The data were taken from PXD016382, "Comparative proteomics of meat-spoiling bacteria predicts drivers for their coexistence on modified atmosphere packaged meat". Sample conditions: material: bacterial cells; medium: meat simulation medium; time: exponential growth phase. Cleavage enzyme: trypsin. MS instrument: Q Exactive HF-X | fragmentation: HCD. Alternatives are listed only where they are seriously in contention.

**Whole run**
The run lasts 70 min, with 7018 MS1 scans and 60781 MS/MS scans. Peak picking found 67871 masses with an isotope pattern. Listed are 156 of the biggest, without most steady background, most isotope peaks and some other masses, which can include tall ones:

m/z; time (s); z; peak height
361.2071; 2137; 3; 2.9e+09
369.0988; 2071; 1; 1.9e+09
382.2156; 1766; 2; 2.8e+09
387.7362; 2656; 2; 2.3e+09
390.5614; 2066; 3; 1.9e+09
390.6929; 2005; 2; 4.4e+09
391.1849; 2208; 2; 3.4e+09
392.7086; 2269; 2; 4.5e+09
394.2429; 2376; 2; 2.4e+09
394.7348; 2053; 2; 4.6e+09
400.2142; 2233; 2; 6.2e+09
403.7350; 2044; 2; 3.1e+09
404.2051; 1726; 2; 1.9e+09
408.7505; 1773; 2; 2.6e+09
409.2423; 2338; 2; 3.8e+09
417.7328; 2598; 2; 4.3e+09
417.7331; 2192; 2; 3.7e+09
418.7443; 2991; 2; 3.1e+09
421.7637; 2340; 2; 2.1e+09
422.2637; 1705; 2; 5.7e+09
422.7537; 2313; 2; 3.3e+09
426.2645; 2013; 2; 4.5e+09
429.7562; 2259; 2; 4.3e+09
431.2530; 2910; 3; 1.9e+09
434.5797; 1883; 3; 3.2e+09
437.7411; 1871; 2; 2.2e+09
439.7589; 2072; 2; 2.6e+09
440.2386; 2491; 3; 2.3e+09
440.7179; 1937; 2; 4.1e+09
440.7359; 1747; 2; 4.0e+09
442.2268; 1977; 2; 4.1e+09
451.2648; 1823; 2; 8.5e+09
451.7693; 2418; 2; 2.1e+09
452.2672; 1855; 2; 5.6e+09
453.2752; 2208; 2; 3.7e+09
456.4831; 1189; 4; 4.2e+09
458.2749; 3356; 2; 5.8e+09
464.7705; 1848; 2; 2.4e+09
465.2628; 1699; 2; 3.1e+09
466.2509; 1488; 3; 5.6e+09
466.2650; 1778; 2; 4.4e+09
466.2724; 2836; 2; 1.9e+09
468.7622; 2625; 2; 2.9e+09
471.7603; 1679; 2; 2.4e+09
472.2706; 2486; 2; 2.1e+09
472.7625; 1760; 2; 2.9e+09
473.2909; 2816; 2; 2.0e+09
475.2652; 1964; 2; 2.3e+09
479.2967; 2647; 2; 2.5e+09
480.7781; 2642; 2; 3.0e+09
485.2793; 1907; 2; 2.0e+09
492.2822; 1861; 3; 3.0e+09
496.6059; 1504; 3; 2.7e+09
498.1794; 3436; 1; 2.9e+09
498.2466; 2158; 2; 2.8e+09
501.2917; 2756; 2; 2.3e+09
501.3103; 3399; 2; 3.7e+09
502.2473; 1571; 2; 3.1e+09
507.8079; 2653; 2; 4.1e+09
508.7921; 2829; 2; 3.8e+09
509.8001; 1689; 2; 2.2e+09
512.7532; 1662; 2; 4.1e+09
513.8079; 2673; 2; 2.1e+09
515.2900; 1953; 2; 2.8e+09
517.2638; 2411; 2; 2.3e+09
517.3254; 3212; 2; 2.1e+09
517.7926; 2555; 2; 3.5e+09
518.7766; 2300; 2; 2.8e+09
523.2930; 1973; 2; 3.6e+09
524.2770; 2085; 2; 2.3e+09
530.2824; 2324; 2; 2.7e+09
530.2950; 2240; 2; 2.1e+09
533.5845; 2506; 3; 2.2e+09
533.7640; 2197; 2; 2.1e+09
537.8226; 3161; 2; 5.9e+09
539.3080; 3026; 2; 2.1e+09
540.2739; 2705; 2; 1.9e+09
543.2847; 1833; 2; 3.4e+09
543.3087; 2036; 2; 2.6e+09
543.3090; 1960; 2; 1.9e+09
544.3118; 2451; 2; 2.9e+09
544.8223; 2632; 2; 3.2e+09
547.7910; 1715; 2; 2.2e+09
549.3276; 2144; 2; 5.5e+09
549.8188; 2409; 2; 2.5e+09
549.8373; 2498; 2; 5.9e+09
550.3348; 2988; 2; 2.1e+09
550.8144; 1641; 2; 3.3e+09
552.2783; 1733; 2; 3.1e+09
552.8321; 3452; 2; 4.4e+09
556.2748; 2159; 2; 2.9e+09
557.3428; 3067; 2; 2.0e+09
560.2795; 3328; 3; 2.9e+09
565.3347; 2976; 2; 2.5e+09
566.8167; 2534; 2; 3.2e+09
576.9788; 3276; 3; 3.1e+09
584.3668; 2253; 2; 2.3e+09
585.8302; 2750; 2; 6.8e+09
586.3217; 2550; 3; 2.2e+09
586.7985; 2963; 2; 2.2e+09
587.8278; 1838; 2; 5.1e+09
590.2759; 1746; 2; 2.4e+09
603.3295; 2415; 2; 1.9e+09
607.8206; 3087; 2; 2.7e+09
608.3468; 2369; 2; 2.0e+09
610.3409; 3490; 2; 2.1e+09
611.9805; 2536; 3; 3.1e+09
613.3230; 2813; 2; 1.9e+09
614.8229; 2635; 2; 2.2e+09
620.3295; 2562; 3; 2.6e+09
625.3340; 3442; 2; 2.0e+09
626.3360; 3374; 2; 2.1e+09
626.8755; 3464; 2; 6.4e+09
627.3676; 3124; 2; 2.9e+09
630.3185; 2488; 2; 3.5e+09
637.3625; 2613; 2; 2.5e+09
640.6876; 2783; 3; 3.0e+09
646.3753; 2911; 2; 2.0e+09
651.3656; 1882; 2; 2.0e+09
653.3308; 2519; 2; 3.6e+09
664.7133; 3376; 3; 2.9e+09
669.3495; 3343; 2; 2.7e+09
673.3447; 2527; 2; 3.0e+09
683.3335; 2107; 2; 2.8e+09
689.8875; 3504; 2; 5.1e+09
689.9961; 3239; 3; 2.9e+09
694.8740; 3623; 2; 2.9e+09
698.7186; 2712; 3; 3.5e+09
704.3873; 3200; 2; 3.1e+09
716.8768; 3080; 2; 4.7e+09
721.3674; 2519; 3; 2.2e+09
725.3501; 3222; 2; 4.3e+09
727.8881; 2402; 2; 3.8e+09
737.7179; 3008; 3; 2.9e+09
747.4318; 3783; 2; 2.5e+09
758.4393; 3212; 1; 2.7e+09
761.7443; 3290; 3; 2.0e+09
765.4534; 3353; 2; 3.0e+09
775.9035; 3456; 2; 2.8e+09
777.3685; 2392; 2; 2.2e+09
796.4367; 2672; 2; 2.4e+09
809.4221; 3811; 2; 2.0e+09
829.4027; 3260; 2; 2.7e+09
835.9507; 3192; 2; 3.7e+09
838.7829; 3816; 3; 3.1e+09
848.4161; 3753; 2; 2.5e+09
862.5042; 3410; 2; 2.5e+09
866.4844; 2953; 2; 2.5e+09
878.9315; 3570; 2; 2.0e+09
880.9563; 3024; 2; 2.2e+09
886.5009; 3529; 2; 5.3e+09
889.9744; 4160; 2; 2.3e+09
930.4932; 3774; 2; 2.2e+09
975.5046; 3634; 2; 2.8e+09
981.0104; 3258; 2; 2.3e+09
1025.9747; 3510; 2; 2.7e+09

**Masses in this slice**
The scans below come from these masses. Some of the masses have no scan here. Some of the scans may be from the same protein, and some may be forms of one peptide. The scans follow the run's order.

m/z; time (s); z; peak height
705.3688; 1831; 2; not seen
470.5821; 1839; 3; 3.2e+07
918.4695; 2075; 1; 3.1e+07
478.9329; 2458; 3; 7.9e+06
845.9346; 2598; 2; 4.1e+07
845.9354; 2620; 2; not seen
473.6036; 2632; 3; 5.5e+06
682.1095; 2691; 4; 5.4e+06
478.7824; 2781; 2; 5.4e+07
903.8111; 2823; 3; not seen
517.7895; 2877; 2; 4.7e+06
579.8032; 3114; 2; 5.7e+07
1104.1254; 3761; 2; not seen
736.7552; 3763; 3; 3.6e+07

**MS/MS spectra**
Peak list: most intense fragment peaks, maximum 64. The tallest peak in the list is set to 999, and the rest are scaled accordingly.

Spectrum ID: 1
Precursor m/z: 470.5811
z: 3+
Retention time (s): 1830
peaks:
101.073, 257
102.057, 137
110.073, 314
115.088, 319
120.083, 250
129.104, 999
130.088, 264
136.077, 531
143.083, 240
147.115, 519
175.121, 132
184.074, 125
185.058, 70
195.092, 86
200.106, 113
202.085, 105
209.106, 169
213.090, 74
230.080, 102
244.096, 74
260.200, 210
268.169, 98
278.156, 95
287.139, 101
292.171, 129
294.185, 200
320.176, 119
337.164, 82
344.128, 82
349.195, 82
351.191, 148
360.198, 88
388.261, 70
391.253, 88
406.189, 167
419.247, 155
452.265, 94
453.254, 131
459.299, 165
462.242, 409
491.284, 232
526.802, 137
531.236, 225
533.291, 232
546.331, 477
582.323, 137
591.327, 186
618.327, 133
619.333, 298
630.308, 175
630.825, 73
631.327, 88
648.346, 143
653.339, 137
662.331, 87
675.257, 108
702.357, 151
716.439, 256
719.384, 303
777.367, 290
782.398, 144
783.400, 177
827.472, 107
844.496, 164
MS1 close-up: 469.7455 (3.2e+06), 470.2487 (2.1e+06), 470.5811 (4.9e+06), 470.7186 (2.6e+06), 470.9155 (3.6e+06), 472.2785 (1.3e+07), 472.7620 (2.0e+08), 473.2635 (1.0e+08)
Peptide: NDQAHQGLSAQLK (99%)
Source protein: Pseudouridine synthase (KIJ07_04265, A0ABS7V2P7)
Interpreted peaks:
101.073,Imm-Q
110.073,Imm-H
129.104,y1-H2O
130.088,y1-NH3
147.115,y1
202.085,a2
230.080,b2
260.200,y2
287.139,int(SAQ)
337.164,int(QAH)
388.261,y3
459.299,y4
491.284,y9²⁺
526.802,y10²⁺
546.331,y5
582.323,y11-NH3²⁺
648.346,y12²⁺
716.439,y7
827.472,y8-NH3
844.496,y8

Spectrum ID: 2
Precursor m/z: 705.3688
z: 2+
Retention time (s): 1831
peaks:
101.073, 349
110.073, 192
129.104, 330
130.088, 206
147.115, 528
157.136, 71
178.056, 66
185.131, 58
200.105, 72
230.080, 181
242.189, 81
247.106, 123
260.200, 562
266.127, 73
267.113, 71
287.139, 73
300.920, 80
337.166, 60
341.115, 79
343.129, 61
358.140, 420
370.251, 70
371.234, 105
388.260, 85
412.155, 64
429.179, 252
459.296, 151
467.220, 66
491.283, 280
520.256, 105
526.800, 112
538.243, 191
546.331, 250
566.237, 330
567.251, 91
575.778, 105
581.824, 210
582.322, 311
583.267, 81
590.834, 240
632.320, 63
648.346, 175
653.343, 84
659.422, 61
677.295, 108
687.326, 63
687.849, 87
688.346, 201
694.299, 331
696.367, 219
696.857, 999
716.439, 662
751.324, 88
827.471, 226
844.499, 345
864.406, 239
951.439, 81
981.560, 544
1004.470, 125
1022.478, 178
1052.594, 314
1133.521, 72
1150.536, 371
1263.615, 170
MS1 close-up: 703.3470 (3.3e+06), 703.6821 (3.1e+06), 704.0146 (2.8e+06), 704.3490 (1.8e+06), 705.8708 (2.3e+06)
Same neutral mass as scan 1, at another charge and at about the same time. The peaks in common include scan 1's y3, y4, y5, y7, y8, y9²⁺, y10²⁺ and y12²⁺.
Peptide: NDQAHQGLSAQLK (99%)
Source protein: Pseudouridine synthase (KIJ07_04265, A0ABS7V2P7)
Interpreted peaks:
101.073,Imm-Q
110.073,Imm-H
129.104,y1-H2O
130.088,y1-NH3
147.115,y1
200.105,int(QA)
230.080,b2
242.189,y2-H2O
260.200,y2
266.127,int(HQ)
287.139,int(SAQ)
337.166,int(QAH)
341.115,b3-NH3
358.140,b3
370.251,y3-H2O
371.234,y3-NH3
388.260,y3
412.155,b4-NH3
429.179,b4
459.296,y4
467.220,b9-H2O²⁺
491.283,y9²⁺
526.800,y10²⁺
538.243,a5
546.331,y5
566.237,b5
575.778,b11²⁺
581.824,y11-H2O²⁺
582.322,y11-NH3²⁺
590.834,y11²⁺
632.320,b12²⁺
648.346,y12²⁺
659.422,y6
694.299,b6
696.367,p-H2O²⁺
696.857,p-NH3²⁺
716.439,y7
751.324,b7
827.471,y8-NH3
844.499,y8
864.406,b8
951.439,b9
981.560,y9
1004.470,b10-H2O
1022.478,b10
1052.594,y10
1133.521,b11-NH3
1150.536,b11
1263.615,b12

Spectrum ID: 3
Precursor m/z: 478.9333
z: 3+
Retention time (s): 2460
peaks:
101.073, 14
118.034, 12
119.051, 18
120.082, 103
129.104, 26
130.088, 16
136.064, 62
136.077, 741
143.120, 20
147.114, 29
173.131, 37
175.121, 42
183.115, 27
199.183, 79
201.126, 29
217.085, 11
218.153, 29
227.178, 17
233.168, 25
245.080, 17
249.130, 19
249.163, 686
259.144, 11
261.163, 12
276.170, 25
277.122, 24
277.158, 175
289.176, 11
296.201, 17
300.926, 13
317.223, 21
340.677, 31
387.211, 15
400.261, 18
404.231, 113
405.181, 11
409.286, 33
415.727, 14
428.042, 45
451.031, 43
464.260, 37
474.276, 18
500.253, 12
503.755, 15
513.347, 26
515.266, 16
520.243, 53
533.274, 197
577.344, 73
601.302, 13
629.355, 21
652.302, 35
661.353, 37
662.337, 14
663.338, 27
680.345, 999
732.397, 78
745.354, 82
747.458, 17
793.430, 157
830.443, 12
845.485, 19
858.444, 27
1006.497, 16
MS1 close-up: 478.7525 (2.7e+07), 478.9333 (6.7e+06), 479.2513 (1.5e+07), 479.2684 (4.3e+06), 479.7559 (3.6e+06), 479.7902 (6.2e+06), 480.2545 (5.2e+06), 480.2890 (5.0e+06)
Peptide: IDRDTSGLLM(+15.99)VAK (90%)
Source protein: Pseudouridine synthase (KIJ07_04265, A0ABS7V2P7)
Interpreted peaks:
129.104,y1-H2O
130.088,y1-NH3
147.114,y1
201.126,a2
218.153,y2
289.176,y5²⁺
317.223,y3
400.261,y4-CH4SO
464.260,y4
500.253,b4
513.347,y5-CH4SO
577.344,y5
601.302,b5
629.355,y12-CH4SO²⁺
661.353,y12²⁺
745.354,b7
747.458,y7
830.443,a8
858.444,b8
Probably co-isolated: YLFEQTR (2+, m/z 478.75): y1 175.121, y2 276.170, b2 277.158, y3 404.231, y4 533.274, y5 680.345, y6 793.430

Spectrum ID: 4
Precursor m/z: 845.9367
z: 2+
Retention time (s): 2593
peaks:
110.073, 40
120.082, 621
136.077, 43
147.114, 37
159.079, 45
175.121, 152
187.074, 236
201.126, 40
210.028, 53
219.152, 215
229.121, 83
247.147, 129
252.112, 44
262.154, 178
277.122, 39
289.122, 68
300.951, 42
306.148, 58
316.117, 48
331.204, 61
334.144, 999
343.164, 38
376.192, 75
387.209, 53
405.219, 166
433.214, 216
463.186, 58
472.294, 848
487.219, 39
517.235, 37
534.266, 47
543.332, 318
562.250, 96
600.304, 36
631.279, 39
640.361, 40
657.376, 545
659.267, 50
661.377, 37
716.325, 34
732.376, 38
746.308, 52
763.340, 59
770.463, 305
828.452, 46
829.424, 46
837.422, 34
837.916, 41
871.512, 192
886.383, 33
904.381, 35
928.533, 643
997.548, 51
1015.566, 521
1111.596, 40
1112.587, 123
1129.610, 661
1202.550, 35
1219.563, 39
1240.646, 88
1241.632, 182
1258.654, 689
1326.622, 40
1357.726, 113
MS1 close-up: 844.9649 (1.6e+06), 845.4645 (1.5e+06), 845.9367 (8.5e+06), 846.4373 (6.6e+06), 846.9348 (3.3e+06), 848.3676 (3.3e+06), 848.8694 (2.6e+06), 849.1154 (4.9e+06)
Peptide: GEFVENSGTINAPISR (99%)
Source protein: Pseudouridine synthase (KIJ07_04265, A0ABS7V2P7)
Interpreted peaks:
120.082,Imm-F
159.079,a2
175.121,y1
187.074,b2
201.126,int(IS)
219.152,int(FV-CO)
229.121,int(VE)
247.147,int(FV)
262.154,y2
277.122,int(EF)
306.148,a3
334.144,b3
343.164,int(VEN)
376.192,int(EFV)
405.219,a4
433.214,b4
472.294,y4
543.332,y5
657.376,y6
746.308,b7-NH3
763.340,b7
770.463,y7
837.422,p-NH3²⁺
837.916,p-NH3²⁺ isotope
871.512,y8
904.381,b9-NH3
928.533,y9
997.548,y10-H2O
1015.566,y10
1111.596,y11-H2O
1112.587,y11-NH3
1129.610,y11
1202.550,b12-NH3
1240.646,y12-H2O
1241.632,y12-NH3
1258.654,y12
1357.726,y13

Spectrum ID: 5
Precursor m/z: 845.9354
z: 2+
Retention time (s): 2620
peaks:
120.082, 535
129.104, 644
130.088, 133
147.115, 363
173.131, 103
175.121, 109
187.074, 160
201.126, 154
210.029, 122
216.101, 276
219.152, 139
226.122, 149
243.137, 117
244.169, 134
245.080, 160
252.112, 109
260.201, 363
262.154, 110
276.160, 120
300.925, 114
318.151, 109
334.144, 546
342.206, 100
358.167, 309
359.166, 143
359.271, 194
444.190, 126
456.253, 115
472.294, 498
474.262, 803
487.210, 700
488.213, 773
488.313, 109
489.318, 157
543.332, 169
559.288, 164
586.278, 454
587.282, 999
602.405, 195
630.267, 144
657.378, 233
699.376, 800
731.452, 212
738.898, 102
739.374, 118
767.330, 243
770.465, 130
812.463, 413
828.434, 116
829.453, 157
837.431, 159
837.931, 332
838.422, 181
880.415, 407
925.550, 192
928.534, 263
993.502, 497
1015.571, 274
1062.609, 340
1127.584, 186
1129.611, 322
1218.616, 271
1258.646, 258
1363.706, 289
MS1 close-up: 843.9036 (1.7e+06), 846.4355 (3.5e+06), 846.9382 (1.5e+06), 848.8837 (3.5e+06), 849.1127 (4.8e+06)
Same precursor as scan 4 and at about the same time. Recurring here: that scan's y4, y5, y6, y7, y9, y10, y11 and y12.
Peptide: GEFVENSGTINAPISR (99%)
Source protein: Pseudouridine synthase (KIJ07_04265, A0ABS7V2P7)
Interpreted peaks:
120.082,Imm-F
175.121,y1
187.074,b2
262.154,y2
334.144,b3
456.253,y9-NH3²⁺
472.294,y4
543.332,y5
657.378,y6
770.465,y7
928.534,y9
1015.571,y10
1129.611,y11
1258.646,y12

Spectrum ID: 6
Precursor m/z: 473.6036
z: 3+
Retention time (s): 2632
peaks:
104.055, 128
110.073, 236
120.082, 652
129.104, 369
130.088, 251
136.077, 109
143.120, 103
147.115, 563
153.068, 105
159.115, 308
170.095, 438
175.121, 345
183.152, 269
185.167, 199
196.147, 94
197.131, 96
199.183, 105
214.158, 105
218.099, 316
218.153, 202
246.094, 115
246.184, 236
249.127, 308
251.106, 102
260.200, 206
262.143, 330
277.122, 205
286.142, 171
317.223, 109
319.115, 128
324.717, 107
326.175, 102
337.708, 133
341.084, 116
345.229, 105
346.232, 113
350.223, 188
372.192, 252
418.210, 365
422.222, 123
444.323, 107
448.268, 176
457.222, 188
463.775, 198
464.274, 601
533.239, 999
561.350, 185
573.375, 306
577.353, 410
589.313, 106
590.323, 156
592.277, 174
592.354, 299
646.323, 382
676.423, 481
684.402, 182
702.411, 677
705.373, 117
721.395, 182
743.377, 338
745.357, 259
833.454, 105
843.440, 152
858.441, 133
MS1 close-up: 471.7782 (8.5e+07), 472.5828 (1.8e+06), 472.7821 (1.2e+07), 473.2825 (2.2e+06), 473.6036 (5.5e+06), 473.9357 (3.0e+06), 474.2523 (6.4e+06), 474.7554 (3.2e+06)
Compared with scan 3, the neutral mass is about 15.99 Da lighter. Shared peaks include scan 3's b7, b8, y1, y2 and y3. Shifted by that mass: scan 3's y4 to 448.268, y5 to 561.350.
Peptide: IDRDTSGLLMVAK (90%)
Source protein: Pseudouridine synthase (KIJ07_04265, A0ABS7V2P7)
Interpreted peaks:
104.055,Imm-M
129.104,y1-H2O
130.088,y1-NH3
147.115,y1
159.115,y3²⁺
218.153,y2
317.223,y3
448.268,y4
561.350,y5
745.357,b7
858.441,b8

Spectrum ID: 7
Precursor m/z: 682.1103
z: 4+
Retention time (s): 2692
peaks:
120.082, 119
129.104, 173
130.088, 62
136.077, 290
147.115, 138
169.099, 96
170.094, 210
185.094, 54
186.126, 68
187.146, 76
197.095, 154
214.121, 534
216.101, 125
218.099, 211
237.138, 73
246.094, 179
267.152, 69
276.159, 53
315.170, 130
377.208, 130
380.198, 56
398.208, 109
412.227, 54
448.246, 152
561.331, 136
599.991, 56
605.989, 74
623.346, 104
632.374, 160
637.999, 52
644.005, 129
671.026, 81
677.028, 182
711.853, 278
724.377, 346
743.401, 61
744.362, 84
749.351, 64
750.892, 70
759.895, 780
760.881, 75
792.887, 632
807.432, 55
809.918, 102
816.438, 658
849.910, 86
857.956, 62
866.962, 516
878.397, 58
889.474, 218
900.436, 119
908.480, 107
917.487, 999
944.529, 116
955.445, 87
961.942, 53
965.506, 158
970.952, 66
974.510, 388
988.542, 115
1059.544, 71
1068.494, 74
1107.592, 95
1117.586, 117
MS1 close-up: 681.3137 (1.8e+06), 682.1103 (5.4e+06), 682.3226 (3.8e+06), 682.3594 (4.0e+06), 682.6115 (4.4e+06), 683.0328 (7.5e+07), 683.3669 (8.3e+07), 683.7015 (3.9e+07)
Peptide: VHM(+15.99)TYIGHPVVGDPVYGSAQNLAGVK (60%)
Source protein: Pseudouridine synthase (KIJ07_04265, A0ABS7V2P7), if the peptide is right
Interpreted peaks:
129.104,y1-H2O
130.088,y1-NH3
136.077,Imm-Y
147.115,y1
237.138,b2
711.853,b13²⁺
809.918,b15²⁺
944.529,y10
974.510,y20-NH3²⁺
1107.592,y11

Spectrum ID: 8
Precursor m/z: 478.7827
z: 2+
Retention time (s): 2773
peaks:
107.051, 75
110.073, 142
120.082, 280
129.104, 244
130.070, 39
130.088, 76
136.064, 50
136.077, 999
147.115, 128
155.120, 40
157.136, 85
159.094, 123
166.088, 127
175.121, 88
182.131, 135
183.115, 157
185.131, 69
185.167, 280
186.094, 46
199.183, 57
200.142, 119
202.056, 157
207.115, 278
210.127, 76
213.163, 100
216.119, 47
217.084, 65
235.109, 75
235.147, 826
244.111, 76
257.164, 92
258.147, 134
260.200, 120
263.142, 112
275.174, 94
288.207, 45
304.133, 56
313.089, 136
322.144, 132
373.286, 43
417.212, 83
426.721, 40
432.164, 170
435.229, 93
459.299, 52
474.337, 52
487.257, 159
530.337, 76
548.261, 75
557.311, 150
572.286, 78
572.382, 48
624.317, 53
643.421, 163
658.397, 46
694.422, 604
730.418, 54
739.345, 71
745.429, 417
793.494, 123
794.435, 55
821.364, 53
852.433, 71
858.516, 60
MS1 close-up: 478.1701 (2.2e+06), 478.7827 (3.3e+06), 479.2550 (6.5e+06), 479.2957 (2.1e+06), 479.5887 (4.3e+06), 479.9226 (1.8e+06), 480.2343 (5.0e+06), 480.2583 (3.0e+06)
Peptide: YVGYTLLK (99%)
Source protein: Pseudouridine synthase (KIJ07_04265, A0ABS7V2P7)
Interpreted peaks:
129.104,y1-H2O
130.088,y1-NH3
136.077,Imm-Y
147.115,y1
235.147,a2
260.200,y2
263.142,b2
304.133,int(GYT-H2O)
322.144,int(GYT)
373.286,y3
435.229,int(GYTL)
474.337,y4
694.422,y6
793.494,y7
Probably co-isolated: VLSQLELR (2+, m/z 479.30): y1 175.121, b2 213.163, y2 288.207, y4 530.337, y5 658.397, y6 745.429, y7 858.516

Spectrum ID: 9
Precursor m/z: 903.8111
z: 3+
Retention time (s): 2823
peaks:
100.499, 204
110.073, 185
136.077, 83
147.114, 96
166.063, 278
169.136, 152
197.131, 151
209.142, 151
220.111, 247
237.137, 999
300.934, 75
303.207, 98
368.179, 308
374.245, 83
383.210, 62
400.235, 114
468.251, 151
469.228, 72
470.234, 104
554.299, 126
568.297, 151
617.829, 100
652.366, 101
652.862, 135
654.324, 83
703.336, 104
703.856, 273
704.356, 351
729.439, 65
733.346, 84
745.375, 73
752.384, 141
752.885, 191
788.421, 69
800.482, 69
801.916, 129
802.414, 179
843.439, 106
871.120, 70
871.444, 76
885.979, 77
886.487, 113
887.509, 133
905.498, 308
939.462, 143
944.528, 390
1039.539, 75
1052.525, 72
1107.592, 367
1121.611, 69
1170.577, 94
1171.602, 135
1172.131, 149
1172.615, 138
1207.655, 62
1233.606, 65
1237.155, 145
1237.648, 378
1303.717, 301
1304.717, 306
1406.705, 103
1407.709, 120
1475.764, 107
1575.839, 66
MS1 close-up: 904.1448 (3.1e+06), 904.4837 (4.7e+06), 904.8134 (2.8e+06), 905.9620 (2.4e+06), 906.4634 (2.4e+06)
Peptide: VHMTYIGHPVVGDPVYGSAQNLAGVK (99%)
Source protein: Pseudouridine synthase (KIJ07_04265, A0ABS7V2P7)
Interpreted peaks:
110.073,Imm-H
136.077,Imm-Y
147.114,y1
169.136,int(PV-CO)
197.131,int(PV)
209.142,a2
237.137,b2
303.207,y3
368.179,b3
374.245,y4
468.251,int(PVVGD)
469.228,b4
470.234,b8²⁺
554.299,y11²⁺
568.297,b10²⁺
617.829,b11²⁺
652.366,y13²⁺
652.862,y13²⁺ isotope
703.856,b13²⁺
704.356,b13²⁺ isotope
729.439,y7
745.375,b6
752.384,b14²⁺
752.885,b14²⁺ isotope
800.482,y8
801.916,b15²⁺
802.414,b15²⁺ isotope
885.979,y18²⁺
886.487,y18²⁺ isotope
887.509,y9
939.462,b8
944.528,y10
1107.592,y11
1237.155,y24²⁺
1237.648,y24²⁺ isotope
1303.717,y13
1304.717,y13 isotope
1406.705,b13
1407.709,b13 isotope
1475.764,y15

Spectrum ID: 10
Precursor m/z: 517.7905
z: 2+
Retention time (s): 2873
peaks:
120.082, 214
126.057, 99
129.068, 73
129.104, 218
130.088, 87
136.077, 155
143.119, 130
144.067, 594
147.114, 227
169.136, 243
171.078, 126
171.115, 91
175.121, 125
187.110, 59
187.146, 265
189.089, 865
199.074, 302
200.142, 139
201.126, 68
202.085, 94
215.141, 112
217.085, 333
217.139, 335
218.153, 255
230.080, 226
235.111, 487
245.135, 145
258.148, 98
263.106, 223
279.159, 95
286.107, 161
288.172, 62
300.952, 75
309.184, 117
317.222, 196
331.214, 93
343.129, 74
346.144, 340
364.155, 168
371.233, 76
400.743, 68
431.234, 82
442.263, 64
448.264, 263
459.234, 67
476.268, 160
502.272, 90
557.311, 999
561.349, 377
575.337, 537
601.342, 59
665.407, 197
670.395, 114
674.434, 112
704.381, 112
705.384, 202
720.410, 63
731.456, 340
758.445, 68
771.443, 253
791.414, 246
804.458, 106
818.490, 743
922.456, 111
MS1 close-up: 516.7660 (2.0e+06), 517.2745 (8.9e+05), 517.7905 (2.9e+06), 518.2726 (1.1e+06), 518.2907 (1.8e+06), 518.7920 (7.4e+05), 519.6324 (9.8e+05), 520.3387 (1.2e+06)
Against scan 6, the neutral mass is about 384.22 Da lighter. The peaks in common include scan 6's y1, y2, y3, y4 and y5.
Peptide: DTSGLLMVAK (99%)
Source protein: Pseudouridine synthase (KIJ07_04265, A0ABS7V2P7)
Interpreted peaks:
129.104,y1-H2O
130.088,y1-NH3
147.114,y1
189.089,a2
199.074,b2-H2O
200.142,y2-H2O
201.126,y2-NH3
217.085,b2
218.153,y2
258.148,int(SGL)
286.107,b3-H2O
317.222,y3
343.129,b4-H2O
371.233,int(SGLL)
400.743,y8-H2O²⁺
431.234,y4-NH3
448.264,y4
561.349,y5
674.434,y6
731.456,y7
818.490,y8
Probably co-isolated: DFTIPEGVR (2+, m/z 517.28): y1 175.121, b2 263.106, y3 331.214, b3 364.155, y5 557.311, y6 670.395, y7 771.443

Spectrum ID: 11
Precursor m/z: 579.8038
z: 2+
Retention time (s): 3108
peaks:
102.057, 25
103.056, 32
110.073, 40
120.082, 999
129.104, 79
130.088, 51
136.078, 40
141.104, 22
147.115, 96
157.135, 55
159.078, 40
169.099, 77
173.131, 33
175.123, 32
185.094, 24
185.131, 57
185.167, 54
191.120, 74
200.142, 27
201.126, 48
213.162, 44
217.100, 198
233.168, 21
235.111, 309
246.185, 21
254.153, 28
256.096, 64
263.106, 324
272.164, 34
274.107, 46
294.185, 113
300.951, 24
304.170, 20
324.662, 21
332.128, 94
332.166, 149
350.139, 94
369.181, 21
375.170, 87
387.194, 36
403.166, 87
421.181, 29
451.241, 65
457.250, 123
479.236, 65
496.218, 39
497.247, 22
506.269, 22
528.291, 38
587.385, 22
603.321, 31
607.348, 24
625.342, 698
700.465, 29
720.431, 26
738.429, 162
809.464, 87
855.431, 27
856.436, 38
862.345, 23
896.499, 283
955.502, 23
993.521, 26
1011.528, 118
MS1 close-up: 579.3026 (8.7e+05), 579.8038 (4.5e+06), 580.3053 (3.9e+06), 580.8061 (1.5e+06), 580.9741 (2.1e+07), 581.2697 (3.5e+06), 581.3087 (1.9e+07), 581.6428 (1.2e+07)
Peptide: FDSALPAYFK (99%)
Source protein: Pseudouridine synthase (KIJ07_04265, A0ABS7V2P7)
Interpreted peaks:
120.082,Imm-F
129.104,y1-H2O
130.088,y1-NH3
136.078,Imm-Y
141.104,int(PA-CO)
147.115,y1
157.135,int(AL-CO)
159.078,int(SA)
169.099,int(PA)
185.131,int(AL)
235.111,a2
254.153,int(SAL-H2O)
256.096,int(DSA-H2O)
263.106,b2
272.164,int(SAL)
274.107,int(DSA)
294.185,y2
332.128,b3-H2O
332.166,int(PAY)
350.139,b3
387.194,int(DSAL)
403.166,b4-H2O
421.181,b4
457.250,y3
479.236,int(PAYF)
506.269,y9²⁺
528.291,y4
625.342,y5
738.429,y6
809.464,y7
896.499,y8
993.521,y9-H2O
1011.528,y9

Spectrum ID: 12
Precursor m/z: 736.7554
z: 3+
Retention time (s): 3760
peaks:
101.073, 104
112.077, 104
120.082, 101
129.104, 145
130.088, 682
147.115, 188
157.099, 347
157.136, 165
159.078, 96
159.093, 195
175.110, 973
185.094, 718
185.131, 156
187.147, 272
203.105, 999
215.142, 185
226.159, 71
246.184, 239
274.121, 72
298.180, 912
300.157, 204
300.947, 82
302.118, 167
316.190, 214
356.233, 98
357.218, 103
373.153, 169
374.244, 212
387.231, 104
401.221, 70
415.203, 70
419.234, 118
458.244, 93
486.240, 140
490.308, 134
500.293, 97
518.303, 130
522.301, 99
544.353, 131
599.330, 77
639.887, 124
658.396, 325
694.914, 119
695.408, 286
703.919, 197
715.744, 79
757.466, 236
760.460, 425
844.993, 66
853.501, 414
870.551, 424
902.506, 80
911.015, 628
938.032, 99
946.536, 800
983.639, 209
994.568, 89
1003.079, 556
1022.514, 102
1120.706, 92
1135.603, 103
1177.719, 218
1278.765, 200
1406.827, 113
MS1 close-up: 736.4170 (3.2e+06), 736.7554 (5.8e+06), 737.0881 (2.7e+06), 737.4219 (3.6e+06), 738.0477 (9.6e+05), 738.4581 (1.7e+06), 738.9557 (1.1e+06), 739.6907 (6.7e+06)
Peptide: TTLADWLQTGHILVNGIQVK as its M+1 isotope (99%)
Source protein: Pseudouridine synthase (KIJ07_04265, A0ABS7V2P7)
Interpreted peaks:
101.073,Imm-Q
129.104,y1-H2O
130.088,y1-NH3
147.115,y1
157.136,int(LA-CO)
159.078,int(TG)
159.093,Imm-W
175.110,a2
185.094,b2-H2O
185.131,int(LA)
187.147,int(TL-CO)
203.105,b2
215.142,int(TL)
246.184,y2
274.121,int(DW-CO)
298.180,b3-H2O
300.157,int(LAD)
302.118,int(DW)
316.190,b3
356.233,y3-H2O
357.218,y3-NH3
373.153,int(ADW)
374.244,y3
387.231,b4
415.203,int(DWL)
486.240,int(LADW)
544.353,y5
639.887,y12²⁺
658.396,y6
694.914,y13-H2O²⁺
695.408,y13-NH3²⁺
703.919,y13²⁺
757.466,y7
760.460,y14²⁺
844.993,y15-NH3²⁺
853.501,y15²⁺
870.551,y8
902.506,y16-NH3²⁺
911.015,y16²⁺
946.536,y17²⁺
983.639,y9
994.568,y18-NH3²⁺
1003.079,y18²⁺
1120.706,y10
1177.719,y11
1278.765,y12
1406.827,y13

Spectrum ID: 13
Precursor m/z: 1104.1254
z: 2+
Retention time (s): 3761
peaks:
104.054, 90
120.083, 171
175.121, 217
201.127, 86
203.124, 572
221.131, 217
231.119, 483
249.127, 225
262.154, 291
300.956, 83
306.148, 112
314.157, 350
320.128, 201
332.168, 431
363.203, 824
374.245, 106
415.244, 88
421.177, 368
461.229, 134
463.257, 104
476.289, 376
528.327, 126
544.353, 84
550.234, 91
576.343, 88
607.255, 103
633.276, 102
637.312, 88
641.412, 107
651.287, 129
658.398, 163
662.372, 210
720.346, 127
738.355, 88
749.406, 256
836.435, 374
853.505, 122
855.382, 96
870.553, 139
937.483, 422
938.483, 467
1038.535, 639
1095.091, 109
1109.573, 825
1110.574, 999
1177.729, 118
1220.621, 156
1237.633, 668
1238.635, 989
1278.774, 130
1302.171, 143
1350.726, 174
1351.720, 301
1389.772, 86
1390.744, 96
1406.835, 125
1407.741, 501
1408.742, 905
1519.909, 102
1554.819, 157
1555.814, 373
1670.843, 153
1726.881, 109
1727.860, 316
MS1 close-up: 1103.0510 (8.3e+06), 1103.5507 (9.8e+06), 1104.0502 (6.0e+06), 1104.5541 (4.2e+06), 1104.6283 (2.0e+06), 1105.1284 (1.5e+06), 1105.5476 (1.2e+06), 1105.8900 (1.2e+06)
Peptide: TTLADWLQTGHILVNGIQVK (90%)
Source protein: Pseudouridine synthase (KIJ07_04265, A0ABS7V2P7)
Interpreted peaks:
374.245,y3
544.353,y5
658.398,y6
853.505,y15²⁺
870.553,y8
1177.729,y11
1278.774,y12
1406.835,y13
1519.909,y14
Probably co-isolated: MVTFGDFGLQATTSSWITSR (2+, m/z 1103.05): y1 175.121, b2 231.119, y2 262.154, b3 332.168, y3 363.203, y4 476.289, b6 651.287, y5 662.372, y6 749.406, y7 836.435, b8 855.382, y8 937.483, y9 1038.535, y10 1109.573, y11 1237.633, y12 1350.726, y13 1407.741, y14 1554.819

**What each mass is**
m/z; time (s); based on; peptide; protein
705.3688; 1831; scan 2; NDQAHQGLSAQLK; Pseudouridine synthase (A0ABS7V2P7)
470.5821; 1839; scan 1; NDQAHQGLSAQLK; Pseudouridine synthase (A0ABS7V2P7)
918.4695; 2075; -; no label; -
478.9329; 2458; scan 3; IDRDTSGLLM(+15.99)VAK; Pseudouridine synthase (A0ABS7V2P7)
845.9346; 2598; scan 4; GEFVENSGTINAPISR; Pseudouridine synthase (A0ABS7V2P7)
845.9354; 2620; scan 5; GEFVENSGTINAPISR; Pseudouridine synthase (A0ABS7V2P7)
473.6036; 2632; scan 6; IDRDTSGLLMVAK; Pseudouridine synthase (A0ABS7V2P7)
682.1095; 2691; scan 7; VHM(+15.99)TYIGHPVVGDPVYGSAQNLAGVK (uncertain); Pseudouridine synthase (A0ABS7V2P7), if the peptide is right
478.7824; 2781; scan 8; YVGYTLLK; Pseudouridine synthase (A0ABS7V2P7)
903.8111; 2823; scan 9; VHMTYIGHPVVGDPVYGSAQNLAGVK; Pseudouridine synthase (A0ABS7V2P7)
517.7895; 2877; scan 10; DTSGLLMVAK; Pseudouridine synthase (A0ABS7V2P7)
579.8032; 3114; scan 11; FDSALPAYFK; Pseudouridine synthase (A0ABS7V2P7)
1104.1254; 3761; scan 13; TTLADWLQTGHILVNGIQVK; Pseudouridine synthase (A0ABS7V2P7)
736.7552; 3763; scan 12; TTLADWLQTGHILVNGIQVK as its M+1 isotope; Pseudouridine synthase (A0ABS7V2P7)

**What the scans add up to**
- Scans 1, 2, 3, 4, 5, 6, 8, 9, 10, 11, 12 and 13: 8 peptides of Pseudouridine synthase (KIJ07_04265, A0ABS7V2P7). These scans cover residues 30-49, 135-160, 174-189, 216-223, 236-261 and 285-294 of its 308 residues. Scan 7 may belong here too.